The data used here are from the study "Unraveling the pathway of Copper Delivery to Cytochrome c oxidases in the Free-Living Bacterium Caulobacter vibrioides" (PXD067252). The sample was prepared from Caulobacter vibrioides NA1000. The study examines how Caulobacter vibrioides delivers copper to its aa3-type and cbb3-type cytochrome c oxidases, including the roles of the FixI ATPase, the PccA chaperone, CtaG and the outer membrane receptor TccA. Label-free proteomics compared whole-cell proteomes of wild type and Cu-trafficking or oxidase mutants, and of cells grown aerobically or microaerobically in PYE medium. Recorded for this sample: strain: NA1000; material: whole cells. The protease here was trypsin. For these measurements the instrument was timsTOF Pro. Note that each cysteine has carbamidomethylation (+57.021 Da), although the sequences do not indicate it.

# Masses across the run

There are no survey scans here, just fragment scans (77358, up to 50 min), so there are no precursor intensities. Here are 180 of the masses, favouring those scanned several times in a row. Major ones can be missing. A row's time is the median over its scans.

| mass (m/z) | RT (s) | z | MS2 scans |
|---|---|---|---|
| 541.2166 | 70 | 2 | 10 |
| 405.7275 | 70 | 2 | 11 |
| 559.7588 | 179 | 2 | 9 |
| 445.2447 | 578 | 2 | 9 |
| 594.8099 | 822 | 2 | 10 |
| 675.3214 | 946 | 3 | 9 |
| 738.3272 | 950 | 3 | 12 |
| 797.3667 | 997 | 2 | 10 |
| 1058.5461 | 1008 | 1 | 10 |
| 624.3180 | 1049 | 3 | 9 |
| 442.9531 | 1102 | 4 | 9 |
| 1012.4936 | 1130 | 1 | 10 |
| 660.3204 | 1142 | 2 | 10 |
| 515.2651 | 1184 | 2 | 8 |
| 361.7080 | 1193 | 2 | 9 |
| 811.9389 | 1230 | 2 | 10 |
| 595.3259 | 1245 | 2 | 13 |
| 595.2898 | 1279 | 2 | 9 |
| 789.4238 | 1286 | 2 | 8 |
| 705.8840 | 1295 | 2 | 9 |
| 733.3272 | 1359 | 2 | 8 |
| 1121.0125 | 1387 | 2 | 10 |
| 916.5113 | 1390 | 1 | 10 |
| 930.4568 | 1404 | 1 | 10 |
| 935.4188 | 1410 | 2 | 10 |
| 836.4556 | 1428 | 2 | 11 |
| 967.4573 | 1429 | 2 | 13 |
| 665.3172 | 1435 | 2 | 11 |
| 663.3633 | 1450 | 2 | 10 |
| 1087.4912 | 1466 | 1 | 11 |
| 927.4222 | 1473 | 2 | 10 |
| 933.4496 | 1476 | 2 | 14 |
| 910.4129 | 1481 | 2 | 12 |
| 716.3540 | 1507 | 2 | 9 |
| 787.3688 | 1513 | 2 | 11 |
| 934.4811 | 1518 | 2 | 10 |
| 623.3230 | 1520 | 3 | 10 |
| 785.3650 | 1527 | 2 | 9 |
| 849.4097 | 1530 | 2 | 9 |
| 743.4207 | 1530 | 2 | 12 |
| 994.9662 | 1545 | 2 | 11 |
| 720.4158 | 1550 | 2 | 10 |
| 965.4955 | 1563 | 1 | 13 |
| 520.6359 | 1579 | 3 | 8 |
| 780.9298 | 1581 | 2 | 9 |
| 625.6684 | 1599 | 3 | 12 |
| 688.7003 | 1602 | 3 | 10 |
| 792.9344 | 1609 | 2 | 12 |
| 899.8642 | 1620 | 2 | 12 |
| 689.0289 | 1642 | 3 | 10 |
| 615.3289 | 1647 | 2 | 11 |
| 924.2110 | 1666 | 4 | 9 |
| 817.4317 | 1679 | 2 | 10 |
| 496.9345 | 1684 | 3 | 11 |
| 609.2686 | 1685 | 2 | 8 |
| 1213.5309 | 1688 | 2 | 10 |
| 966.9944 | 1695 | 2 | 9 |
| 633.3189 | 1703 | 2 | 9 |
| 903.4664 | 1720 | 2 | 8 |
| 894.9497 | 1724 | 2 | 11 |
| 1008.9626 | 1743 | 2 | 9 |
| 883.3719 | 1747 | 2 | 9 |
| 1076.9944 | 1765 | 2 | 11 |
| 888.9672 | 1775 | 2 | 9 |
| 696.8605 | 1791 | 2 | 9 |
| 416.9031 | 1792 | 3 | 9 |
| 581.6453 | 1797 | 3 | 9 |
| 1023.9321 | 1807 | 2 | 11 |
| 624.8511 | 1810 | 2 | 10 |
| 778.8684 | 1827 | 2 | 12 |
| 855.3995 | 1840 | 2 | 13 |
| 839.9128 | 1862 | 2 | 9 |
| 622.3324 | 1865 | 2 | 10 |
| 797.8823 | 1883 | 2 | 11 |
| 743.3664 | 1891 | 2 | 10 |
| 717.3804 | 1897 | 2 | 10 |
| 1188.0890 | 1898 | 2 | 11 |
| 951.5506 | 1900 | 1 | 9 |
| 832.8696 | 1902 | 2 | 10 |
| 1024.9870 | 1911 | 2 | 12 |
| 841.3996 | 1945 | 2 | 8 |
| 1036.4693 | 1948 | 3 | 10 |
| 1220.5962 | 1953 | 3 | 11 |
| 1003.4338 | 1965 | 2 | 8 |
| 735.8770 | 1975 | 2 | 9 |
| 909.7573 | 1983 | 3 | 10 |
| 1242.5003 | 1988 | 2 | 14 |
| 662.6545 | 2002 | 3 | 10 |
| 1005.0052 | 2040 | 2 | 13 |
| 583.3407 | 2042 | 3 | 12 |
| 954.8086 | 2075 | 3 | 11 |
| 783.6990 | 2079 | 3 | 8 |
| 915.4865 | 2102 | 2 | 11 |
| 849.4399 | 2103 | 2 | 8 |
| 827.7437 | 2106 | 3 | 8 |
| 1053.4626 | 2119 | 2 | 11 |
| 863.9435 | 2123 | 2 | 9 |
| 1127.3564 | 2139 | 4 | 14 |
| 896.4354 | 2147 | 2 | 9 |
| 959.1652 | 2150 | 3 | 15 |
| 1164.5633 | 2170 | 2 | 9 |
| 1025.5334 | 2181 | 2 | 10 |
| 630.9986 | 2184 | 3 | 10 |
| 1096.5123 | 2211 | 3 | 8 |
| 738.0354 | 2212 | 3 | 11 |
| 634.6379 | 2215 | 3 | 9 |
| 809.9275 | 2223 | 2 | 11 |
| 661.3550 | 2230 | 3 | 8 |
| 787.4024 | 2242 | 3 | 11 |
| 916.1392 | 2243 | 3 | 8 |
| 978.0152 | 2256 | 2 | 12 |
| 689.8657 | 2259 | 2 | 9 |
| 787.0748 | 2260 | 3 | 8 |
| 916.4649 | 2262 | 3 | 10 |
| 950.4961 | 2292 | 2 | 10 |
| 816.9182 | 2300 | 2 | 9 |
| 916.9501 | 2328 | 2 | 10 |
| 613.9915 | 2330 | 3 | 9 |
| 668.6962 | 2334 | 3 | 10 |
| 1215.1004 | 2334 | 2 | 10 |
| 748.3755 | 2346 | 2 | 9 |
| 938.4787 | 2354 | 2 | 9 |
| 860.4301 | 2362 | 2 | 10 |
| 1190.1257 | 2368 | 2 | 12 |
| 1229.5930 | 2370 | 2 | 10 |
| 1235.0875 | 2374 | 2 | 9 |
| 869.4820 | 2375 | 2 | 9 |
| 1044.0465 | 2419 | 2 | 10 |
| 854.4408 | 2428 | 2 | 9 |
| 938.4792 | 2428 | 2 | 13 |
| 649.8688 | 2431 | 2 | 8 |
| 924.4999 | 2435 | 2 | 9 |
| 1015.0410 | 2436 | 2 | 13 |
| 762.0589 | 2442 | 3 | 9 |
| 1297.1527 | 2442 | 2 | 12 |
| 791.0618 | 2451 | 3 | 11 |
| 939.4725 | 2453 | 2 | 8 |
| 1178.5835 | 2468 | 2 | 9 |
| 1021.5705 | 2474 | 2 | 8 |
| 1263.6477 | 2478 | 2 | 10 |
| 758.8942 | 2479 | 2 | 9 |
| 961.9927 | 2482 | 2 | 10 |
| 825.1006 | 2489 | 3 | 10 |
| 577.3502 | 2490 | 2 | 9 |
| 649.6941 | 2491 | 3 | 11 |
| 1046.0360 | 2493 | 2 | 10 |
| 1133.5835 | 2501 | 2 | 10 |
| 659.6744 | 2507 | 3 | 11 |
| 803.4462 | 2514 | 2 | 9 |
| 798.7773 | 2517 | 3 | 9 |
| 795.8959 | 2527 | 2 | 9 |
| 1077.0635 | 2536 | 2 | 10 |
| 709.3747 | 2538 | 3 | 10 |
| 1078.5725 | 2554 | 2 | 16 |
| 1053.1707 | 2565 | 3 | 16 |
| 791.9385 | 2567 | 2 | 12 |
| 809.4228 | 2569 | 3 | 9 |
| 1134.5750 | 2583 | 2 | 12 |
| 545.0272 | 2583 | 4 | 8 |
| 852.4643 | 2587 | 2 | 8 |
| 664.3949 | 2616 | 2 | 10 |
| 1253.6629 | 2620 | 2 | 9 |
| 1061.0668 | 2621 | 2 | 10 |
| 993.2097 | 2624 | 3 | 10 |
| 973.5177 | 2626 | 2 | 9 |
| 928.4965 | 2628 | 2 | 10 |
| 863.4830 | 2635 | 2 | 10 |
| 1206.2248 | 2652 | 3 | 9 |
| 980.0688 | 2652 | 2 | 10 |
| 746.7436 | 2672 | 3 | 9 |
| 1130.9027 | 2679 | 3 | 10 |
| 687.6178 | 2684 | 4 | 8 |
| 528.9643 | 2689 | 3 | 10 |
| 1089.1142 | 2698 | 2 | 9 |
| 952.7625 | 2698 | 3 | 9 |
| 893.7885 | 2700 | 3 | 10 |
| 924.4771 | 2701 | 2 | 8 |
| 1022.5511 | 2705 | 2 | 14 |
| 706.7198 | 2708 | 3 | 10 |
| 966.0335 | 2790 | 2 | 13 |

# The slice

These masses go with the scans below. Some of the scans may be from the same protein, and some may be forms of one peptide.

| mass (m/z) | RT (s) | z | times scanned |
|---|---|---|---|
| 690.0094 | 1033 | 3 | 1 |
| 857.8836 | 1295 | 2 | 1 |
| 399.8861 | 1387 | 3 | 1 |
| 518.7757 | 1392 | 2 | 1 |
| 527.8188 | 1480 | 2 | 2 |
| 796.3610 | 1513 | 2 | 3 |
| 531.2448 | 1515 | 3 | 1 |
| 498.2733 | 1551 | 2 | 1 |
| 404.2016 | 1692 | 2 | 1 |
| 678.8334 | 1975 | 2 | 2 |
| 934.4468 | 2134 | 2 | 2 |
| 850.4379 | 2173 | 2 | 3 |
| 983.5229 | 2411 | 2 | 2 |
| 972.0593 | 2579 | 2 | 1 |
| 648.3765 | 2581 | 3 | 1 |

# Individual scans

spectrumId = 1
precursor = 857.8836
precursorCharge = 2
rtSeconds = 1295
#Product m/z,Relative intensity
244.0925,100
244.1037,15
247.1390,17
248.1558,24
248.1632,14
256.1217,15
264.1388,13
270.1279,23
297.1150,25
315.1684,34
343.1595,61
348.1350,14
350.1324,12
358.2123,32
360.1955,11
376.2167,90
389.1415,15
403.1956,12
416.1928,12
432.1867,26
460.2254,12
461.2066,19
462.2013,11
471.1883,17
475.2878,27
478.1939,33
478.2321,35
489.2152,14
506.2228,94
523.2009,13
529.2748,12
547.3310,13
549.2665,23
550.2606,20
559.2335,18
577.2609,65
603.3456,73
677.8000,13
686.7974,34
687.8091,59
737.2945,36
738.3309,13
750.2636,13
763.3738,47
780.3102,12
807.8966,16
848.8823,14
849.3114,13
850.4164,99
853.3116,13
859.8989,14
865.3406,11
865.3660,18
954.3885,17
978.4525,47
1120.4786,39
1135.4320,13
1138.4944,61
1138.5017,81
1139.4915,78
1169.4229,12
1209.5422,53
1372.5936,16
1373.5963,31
Ions assigned: y2 (248.1632); y3 (376.2167); y4 (475.2878); y6 (603.3456); y7 (763.3738); y8 (850.4164); y9 (978.4525); y10 (1138.4944); y11 (1209.5422); y12 (1372.5936); y12²⁺ (686.7974); b3 (244.0925); b4 (343.1595); b5 (506.2228); b6 (577.2609); b7 (737.2945); b8 (865.3406); b11 (1169.4229); y3-H2O (358.2123); y10-H2O (1120.4786); y12-H2O²⁺ (677.8000); a6 (549.2665); p-H2O²⁺ (848.8823); y10 M+1 (1139.4915)
Peptide call: DGAVYACQSCGAVQTK (0.99)
From: DNA repair protein RadA (radA, A0A0H3C7A4)

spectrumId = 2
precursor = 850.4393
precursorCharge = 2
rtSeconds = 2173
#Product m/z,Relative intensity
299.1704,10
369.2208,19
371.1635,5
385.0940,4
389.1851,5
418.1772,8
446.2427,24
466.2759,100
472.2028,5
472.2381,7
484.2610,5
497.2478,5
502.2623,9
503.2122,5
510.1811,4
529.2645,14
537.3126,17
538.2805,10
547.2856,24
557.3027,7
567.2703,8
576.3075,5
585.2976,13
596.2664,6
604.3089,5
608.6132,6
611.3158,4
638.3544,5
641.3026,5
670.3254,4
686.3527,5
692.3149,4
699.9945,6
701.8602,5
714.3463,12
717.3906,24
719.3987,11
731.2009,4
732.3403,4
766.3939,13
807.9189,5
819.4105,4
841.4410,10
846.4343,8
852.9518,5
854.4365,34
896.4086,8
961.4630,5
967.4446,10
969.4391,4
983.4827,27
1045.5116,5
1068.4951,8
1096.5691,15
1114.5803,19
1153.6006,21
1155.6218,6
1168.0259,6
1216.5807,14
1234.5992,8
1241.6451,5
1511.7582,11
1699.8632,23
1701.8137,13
Ions assigned: y3 (369.2208); y4 (466.2759); y5 (537.3126); y6 (638.3544); y8 (854.4365); y9 (983.4827); y10 (1096.5691); b3 (299.1704); b4 (446.2427); b5 (547.2856); b6 (604.3089); b7 (717.3906); b8 (846.4343); b12 (1234.5992); y14-H2O (1511.7582); b12-H2O (1216.5807); p (1699.8632)
Peptide call: GLQFTGLESETAPPPR (0.99)
From: DNA repair protein RadA (radA, A0A0H3C7A4)

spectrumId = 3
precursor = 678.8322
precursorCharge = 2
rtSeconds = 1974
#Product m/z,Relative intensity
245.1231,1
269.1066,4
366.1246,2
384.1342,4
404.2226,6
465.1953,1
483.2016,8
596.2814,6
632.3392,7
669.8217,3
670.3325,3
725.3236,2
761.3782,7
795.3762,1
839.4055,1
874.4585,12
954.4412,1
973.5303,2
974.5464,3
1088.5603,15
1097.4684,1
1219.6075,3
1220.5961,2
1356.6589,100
Ions assigned: y4 (404.2226); y6 (632.3392); y7 (761.3782); y8 (874.4585); y9 (973.5303); y10 (1088.5603); y11 (1219.6075); b2 (269.1066); b3 (384.1342); b4 (483.2016); b5 (596.2814); b6 (725.3236); y2-NH3 (245.1231); b3-H2O (366.1246); b4-H2O (465.1953); p-H2O²⁺ (669.8217); p-NH3²⁺ (670.3325); p (1356.6589)
Peptide call: HMDVLELDAASR (0.99)
From: DNA polymerase III subunit gamma/tau (dnaX, A0A0H3C6E2)

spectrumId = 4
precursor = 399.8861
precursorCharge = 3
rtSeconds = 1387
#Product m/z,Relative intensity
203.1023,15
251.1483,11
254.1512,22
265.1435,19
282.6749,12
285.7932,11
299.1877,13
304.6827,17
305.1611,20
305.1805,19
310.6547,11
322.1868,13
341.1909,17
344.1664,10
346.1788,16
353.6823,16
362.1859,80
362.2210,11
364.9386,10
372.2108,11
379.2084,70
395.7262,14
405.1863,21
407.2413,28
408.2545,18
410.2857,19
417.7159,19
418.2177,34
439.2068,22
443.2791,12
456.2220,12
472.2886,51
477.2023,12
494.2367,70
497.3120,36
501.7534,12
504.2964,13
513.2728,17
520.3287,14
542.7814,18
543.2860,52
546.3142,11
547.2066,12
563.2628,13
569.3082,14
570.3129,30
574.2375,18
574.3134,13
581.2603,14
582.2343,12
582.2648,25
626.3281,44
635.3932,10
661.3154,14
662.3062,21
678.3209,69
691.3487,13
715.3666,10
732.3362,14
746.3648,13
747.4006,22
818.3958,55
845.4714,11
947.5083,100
Ions assigned: y2 (322.1868); y3 (379.2084); y4 (494.2367); y5 (581.2603); y6 (678.3209); y7²⁺ (417.7159); y8 (947.5083); y9²⁺ (542.7814); b2 (251.1483); b4 (520.3287); y2-NH3 (305.1611); y3-NH3 (362.1859); y4-NH3 (477.2023); y5-H2O (563.2628); RPS internal (341.1909); RPSN(deam) internal (456.2220)
Peptide call: LHLRPSN(deam)GFR (0.99)
From: Two-component response regulator (CCNA_03434, A0A0H3CD95)

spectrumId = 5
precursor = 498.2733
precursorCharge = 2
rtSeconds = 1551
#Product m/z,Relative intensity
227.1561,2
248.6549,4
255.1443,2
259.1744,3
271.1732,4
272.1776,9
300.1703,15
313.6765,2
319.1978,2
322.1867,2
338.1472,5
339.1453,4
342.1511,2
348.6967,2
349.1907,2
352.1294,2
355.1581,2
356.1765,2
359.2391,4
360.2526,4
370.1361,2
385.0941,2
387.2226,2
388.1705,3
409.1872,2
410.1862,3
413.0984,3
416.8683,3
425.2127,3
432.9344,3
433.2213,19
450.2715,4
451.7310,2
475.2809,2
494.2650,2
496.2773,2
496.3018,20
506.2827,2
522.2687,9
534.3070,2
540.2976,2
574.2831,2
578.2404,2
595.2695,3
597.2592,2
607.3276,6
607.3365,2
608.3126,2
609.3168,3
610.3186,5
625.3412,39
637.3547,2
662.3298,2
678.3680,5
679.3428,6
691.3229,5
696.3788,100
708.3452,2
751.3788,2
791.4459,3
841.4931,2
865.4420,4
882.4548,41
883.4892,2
Ions assigned: y3 (359.2391); y4 (496.3018); y4²⁺ (248.6549); y5 (625.3412); y6 (696.3788); y6²⁺ (348.6967); y7 (882.4548); b2 (300.1703); b6 (708.3452); y2-NH3 (271.1732); y5-H2O (607.3276); y5-NH3 (608.3126); y6-H2O (678.3680); y6-NH3 (679.3428); y7-NH3 (865.4420); y7-NH3²⁺ (433.2213); a2 (272.1776); HAL internal (322.1867); AEH internal (338.1472)
Peptide call: LWAEHALR (0.99)
From: Probable membrane transporter protein (CCNA_03600, A0A0H3CFE0)

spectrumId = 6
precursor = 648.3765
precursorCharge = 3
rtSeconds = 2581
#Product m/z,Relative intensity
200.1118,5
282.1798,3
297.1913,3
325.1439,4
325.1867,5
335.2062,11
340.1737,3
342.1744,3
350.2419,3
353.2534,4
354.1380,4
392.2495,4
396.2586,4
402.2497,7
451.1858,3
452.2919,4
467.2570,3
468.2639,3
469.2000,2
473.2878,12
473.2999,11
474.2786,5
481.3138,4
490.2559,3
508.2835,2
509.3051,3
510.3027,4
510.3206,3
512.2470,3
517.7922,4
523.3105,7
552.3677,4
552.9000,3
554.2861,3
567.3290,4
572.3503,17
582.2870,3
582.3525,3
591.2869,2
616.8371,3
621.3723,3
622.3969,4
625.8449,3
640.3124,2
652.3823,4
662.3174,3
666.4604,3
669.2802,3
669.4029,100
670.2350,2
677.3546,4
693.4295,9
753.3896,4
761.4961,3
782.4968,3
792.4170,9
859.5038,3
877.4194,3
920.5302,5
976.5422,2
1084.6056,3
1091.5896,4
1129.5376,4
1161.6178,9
Ions assigned: y4 (402.2497); y5 (473.2878); y6 (572.3503); y7 (669.4029); y7²⁺ (335.2062); y8 (782.4968); y14²⁺ (625.8449); b5 (452.2919); b8 (693.4295); b11 (976.5422); b14 (1161.6178); y7-NH3 (652.3823); y14-H2O²⁺ (616.8371); PLA internal (282.1798); PVAG internal (325.1867)
Peptide call: ALGPLAGLPEGGGALPVAGVAR (0.90)
From: DNA repair protein RadA (radA, A0A0H3C7A4)

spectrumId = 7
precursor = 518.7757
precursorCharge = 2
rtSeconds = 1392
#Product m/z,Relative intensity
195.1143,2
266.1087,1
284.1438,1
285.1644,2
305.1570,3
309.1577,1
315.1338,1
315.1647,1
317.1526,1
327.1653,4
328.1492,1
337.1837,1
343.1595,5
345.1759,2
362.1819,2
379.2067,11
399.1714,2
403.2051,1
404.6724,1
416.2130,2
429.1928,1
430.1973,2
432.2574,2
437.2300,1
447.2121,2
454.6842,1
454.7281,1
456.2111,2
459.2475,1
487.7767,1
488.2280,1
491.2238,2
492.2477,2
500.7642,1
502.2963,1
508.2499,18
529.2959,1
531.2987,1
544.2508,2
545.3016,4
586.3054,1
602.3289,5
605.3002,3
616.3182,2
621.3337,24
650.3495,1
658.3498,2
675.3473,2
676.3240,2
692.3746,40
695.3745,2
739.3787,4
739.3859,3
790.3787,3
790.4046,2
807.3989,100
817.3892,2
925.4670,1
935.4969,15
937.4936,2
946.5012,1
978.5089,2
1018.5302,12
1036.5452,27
Ions assigned: y3 (379.2067); y4 (508.2499); y5 (621.3337); y6 (692.3746); y7 (807.3989); y8 (935.4969); b3 (345.1759); b4 (416.2130); b5 (529.2959); y2-NH3 (305.1570); y3-NH3 (362.1819); y4-NH3 (491.2238); y6-NH3 (675.3473); y7-NH3 (790.3787); y8-H2O²⁺ (459.2475); b3-H2O (327.1653); b3-NH3 (328.1492); p (1036.5452); KDA internal (315.1647)
Peptide call: TKDALEGFR (0.99)
From: DNA polymerase III subunit gamma/tau (dnaX, A0A0H3C6E2)

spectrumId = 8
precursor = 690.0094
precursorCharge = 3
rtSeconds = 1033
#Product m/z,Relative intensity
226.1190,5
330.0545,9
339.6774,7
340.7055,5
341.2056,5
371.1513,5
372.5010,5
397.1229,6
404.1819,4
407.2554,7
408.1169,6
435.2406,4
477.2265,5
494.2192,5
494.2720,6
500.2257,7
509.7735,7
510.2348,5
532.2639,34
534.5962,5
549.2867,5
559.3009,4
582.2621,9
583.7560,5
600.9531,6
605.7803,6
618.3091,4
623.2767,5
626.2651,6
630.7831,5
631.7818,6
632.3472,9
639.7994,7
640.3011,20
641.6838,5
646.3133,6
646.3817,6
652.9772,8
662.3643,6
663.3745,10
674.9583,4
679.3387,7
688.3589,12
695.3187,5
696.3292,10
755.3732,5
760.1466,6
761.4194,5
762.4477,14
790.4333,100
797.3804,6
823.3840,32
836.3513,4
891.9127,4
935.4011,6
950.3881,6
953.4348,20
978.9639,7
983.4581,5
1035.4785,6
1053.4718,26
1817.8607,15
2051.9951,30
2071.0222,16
Ions assigned: y4 (532.2639); y5 (695.3187); y6 (823.3840); y8 (1053.4718); y10²⁺ (639.7994); y15 (1817.8607); b3 (407.2554); b6 (662.3643); b7 (790.4333); b14²⁺ (797.3804); y7-NH3 (935.4011); y8-H2O (1035.4785); y9-H2O²⁺ (582.2621); y10-H2O²⁺ (630.7831); b8-H2O²⁺ (435.2406); QP internal (226.1190)
Peptide call: IHRPASQPQTEQYGHYR (0.99)
From: Two-component response regulator (CCNA_03434, A0A0H3CD95)

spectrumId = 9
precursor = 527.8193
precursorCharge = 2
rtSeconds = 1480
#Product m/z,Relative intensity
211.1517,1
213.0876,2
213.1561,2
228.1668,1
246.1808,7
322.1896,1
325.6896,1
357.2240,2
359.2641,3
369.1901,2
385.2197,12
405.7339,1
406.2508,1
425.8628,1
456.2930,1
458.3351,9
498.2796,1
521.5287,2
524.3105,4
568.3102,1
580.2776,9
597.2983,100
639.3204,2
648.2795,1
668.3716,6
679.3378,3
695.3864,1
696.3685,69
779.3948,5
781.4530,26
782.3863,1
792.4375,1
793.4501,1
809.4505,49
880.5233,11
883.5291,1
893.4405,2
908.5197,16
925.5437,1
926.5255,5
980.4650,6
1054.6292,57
Ions assigned: y2 (246.1808); y3 (359.2641); y4 (458.3351); b3 (385.2197); b5 (597.2983); b6 (696.3685); b7 (809.4505); b8 (908.5197); b5-NH3 (580.2776); b6-NH3 (679.3378); a3 (357.2240); a6 (668.3716); a7 (781.4530); a8 (880.5233); p (1054.6292); PD internal (213.0876); PDVLV internal (524.3105)
Peptide call: RVEPDVLVK (0.99)
From: DNA polymerase III subunit gamma/tau (dnaX, A0A0H3C6E2)

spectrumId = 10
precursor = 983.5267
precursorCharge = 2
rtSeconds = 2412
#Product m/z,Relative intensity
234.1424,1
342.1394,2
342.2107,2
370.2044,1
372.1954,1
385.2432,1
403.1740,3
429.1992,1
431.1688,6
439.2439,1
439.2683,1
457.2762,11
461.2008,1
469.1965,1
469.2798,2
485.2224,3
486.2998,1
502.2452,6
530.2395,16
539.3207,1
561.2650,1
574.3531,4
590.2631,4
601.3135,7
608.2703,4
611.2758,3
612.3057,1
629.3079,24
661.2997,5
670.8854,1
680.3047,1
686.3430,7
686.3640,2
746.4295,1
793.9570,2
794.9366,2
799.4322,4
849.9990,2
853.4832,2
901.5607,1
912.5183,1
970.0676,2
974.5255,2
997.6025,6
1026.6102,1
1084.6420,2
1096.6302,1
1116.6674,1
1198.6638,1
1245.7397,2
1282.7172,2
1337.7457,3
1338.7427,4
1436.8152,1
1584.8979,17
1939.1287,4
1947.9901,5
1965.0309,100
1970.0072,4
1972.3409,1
Ions assigned: y5 (457.2762); y8 (686.3430); y9 (799.4322); y10 (912.5183); y12 (1096.6302); y16 (1436.8152); b5 (431.1688); b6 (530.2395); b7 (629.3079); b15 (1337.7457); y7-NH3 (612.3057); a5 (403.1740); a6 (502.2452); a7 (601.3135); p-H2O²⁺ (974.5255); SALL internal (385.2432); PGSALL internal (539.3207); b15 M+1 (1338.7427)
Peptide call: VCGGGVVPGSALLIGGDPGVGK (0.90)
From: DNA repair protein RadA (radA, A0A0H3C7A4)
Likely interfering peptide: GGSASTFASNSPGGVINLISK, charge 2, m/z 982.51; its peaks: b6 (461.2008); y5 (574.3531); b7 (608.2703); y10 (997.6025); y11 (1084.6420)

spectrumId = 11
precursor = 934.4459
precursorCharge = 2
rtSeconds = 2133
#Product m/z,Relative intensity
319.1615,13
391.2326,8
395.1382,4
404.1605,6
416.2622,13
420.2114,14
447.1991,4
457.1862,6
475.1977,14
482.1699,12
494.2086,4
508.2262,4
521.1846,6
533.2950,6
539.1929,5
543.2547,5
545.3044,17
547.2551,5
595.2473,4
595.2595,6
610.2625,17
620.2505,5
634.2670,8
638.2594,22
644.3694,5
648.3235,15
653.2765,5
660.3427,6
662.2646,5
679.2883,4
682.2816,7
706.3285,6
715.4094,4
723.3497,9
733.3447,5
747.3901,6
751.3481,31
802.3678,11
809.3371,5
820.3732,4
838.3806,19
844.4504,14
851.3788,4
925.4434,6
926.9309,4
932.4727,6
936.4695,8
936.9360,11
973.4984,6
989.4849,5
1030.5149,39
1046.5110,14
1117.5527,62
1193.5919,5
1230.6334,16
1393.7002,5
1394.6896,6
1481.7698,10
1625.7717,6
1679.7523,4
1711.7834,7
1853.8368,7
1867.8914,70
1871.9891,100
Ions assigned: y3 (416.2622); y4 (545.3044); y5 (644.3694); y6 (715.4094); y7 (844.4504); y8 (973.4984); y9 (1030.5149); y10 (1117.5527); y11 (1230.6334); y12 (1393.7002); y15 (1711.7834); b4 (404.1605); b5 (475.1977); b6 (638.2594); b7 (751.3481); b8 (838.3806); b5-H2O (457.1862); b6-H2O (620.2505); b7-H2O (733.3447); b8-H2O (820.3732); a5 (447.1991); a6 (610.2625); a7 (723.3497); p-H2O²⁺ (925.4434); p (1867.8914); CAY internal (395.1382); SCAY internal (482.1699); CAYI internal (508.2262)
Peptide call: GVSCAYISGEEAVEQIR (0.99)
From: DNA repair protein RadA (radA, A0A0H3C7A4)

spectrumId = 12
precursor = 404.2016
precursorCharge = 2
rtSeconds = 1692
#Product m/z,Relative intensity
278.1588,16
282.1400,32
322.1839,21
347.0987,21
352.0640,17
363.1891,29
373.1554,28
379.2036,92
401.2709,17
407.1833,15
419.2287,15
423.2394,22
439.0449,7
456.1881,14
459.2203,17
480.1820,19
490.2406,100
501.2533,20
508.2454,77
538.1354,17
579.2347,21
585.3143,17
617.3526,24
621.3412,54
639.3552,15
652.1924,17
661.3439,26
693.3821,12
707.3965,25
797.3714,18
Against scan 7, the neutral mass is about 229.15 Da lighter. Recurring here: that scan's y3, y4 and y5.
Ions assigned: y2 (322.1839); y3 (379.2036); y4 (508.2454); y5 (621.3412); y4-H2O (490.2406); b3-H2O (282.1400)
Peptide call: DALEGFR (0.98)
From: DNA polymerase III subunit gamma/tau (dnaX, A0A0H3C6E2)

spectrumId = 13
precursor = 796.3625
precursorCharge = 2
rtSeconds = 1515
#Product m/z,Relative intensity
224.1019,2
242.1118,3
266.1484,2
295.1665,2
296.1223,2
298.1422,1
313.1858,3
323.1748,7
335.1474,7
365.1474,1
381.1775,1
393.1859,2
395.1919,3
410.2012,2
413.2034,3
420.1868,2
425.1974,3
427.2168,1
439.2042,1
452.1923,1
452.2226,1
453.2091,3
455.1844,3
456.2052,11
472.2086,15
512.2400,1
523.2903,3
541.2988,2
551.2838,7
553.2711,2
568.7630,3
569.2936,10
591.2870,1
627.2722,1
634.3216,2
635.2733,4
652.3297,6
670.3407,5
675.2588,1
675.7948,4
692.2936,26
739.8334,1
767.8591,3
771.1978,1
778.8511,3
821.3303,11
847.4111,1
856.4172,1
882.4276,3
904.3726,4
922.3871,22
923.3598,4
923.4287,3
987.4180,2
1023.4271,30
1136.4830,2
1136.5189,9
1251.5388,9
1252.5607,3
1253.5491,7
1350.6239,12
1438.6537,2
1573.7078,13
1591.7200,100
Ions assigned: y2 (335.1474); y3 (472.2086); y4 (635.2733); y5 (692.2936); y6 (821.3303); y7 (922.3871); y8 (1023.4271); y9 (1136.5189); y9²⁺ (568.7630); y10 (1251.5388); y11 (1350.6239); y13²⁺ (767.8591); b3 (242.1118); b5 (456.2052); b6 (569.2936); b7 (670.3407); y3-NH3 (455.1844); y5-NH3 (675.2588); y7-H2O (904.3726); b3-H2O (224.1019); b4-H2O (323.1748); b6-H2O (551.2838); b7-H2O (652.3297); b9-H2O (882.4276); a6 (541.2988); p (1591.7200)
Peptide call: GPSVDLTTEGYHCR (0.99)
From: DNA polymerase III subunit gamma/tau (dnaX, A0A0H3C6E2)

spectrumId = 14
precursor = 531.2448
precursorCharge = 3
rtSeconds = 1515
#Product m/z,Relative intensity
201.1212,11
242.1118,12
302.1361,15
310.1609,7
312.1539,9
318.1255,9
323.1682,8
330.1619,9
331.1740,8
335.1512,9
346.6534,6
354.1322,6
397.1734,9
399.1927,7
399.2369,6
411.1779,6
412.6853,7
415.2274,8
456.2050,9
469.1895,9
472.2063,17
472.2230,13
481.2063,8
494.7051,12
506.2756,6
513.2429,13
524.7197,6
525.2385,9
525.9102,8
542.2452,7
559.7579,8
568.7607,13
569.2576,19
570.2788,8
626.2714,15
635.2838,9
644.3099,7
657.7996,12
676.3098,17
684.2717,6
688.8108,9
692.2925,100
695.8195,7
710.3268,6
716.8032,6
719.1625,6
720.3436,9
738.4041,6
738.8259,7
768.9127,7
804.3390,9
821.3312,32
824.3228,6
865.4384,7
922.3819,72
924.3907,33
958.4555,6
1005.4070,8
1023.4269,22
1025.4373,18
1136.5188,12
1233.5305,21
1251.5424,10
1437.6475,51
The same neutral mass as scan 13, at another charge and at about the same time. Shared peaks include scan 13's y4, y5, y6, y7, y8, y9, y9²⁺ and y10.
Ions assigned: y2 (335.1512); y3 (472.2063); y4 (635.2838); y5 (692.2925); y5²⁺ (346.6534); y6 (821.3312); y6²⁺ (411.1779); y7 (922.3819); y8 (1023.4269); y9 (1136.5188); y9²⁺ (568.7607); y10 (1251.5424); y10²⁺ (626.2714); y12 (1437.6475); b3 (242.1118); b5 (456.2050); y2-NH3 (318.1255); y8-H2O (1005.4070); y9-H2O²⁺ (559.7579); y10-H2O (1233.5305); y12-H2O²⁺ (710.3268); b4-H2O (323.1682); p-H2O³⁺ (525.2385); SVD internal (302.1361)
Peptide call: GPSVDLTTEGYHCR (0.99)
From: DNA polymerase III subunit gamma/tau (dnaX, A0A0H3C6E2)

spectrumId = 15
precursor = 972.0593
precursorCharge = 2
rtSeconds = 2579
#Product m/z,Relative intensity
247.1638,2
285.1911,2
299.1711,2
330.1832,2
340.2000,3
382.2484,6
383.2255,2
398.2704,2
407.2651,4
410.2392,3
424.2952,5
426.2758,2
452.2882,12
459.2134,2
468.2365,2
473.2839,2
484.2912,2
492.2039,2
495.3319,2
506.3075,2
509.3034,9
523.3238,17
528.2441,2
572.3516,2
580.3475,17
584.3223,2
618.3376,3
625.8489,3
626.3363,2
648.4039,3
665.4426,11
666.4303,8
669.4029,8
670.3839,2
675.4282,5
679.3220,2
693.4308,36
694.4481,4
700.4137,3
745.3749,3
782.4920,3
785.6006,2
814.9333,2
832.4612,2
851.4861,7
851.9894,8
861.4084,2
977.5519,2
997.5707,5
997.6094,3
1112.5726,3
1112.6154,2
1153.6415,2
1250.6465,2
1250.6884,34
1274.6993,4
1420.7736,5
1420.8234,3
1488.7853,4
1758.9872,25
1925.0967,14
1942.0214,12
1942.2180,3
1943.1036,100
Same neutral mass as scan 6, in a different charge state and at about the same time. The peaks in common include scan 6's b5, b8, y5, y6, y7, y8 and y14²⁺.
Ions assigned: y5 (473.2839); y6 (572.3516); y7 (669.4029); y8 (782.4920); y11²⁺ (484.2912); y13 (1153.6415); y14 (1250.6884); y14²⁺ (625.8489); y19²⁺ (851.4861); y20 (1758.9872); b5 (452.2882); b6 (523.3238); b7 (580.3475); b8 (693.4308); b15 (1274.6993); b8-H2O (675.4282); a5 (424.2952); a6 (495.3319); p (1943.1036); GGAL internal (299.1711); y19²⁺ M+1 (851.9894)
Peptide call: ALGPLAGLPEGGGALPVAGVAR (0.99)
From: DNA repair protein RadA (radA, A0A0H3C7A4)
Likely interfering peptide: VSLGVQTFDPTVQALVNR, charge 2, m/z 972.53; its peaks: y6 (700.4137); b8 (832.4612); y10 (1112.6154); y13 (1488.7853)

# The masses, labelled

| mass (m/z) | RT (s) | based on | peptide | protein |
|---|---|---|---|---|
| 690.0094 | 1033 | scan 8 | IHRPASQPQTEQYGHYR | Two-component response regulator (A0A0H3CD95) |
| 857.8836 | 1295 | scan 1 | DGAVYACQSCGAVQTK | radA |
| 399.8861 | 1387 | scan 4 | LHLRPSN(deam)GFR | Two-component response regulator (A0A0H3CD95) |
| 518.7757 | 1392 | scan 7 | TKDALEGFR | dnaX |
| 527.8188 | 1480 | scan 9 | RVEPDVLVK | dnaX |
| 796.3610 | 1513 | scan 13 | GPSVDLTTEGYHCR | dnaX |
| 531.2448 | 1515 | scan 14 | GPSVDLTTEGYHCR | dnaX |
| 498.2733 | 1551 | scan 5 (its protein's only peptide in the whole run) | LWAEHALR | Probable membrane transporter protein (A0A0H3CFE0) (rests on one peptide) |
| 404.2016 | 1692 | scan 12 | DALEGFR | dnaX |
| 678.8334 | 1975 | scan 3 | HMDVLELDAASR | dnaX |
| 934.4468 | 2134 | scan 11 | GVSCAYISGEEAVEQIR | radA |
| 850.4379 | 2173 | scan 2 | GLQFTGLESETAPPPR | radA |
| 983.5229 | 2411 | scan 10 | VCGGGVVPGSALLIGGDPGVGK | radA |
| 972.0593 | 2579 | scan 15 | ALGPLAGLPEGGGALPVAGVAR | radA |
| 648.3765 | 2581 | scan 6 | ALGPLAGLPEGGGALPVAGVAR | radA |

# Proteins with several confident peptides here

- Scans 1, 2, 6, 10, 11 and 15: 5 peptides of DNA repair protein RadA (radA, A0A0H3C7A4). These scans cover residues 4-19, 55-70, 81-102, 117-133 and 422-443 of its 460 residues.
- Scans 3, 7, 9, 12, 13 and 14: 5 peptides of DNA polymerase III subunit gamma/tau (dnaX, A0A0H3C6E2). These scans cover residues 124-137, 144-155, 234-242 and 320-328 of its 608 residues.
- Scans 4 and 8: 2 peptides of Two-component response regulator (CCNA_03434, A0A0H3CD95). These scans cover residues 154-170 and 238-247 of its 270 residues.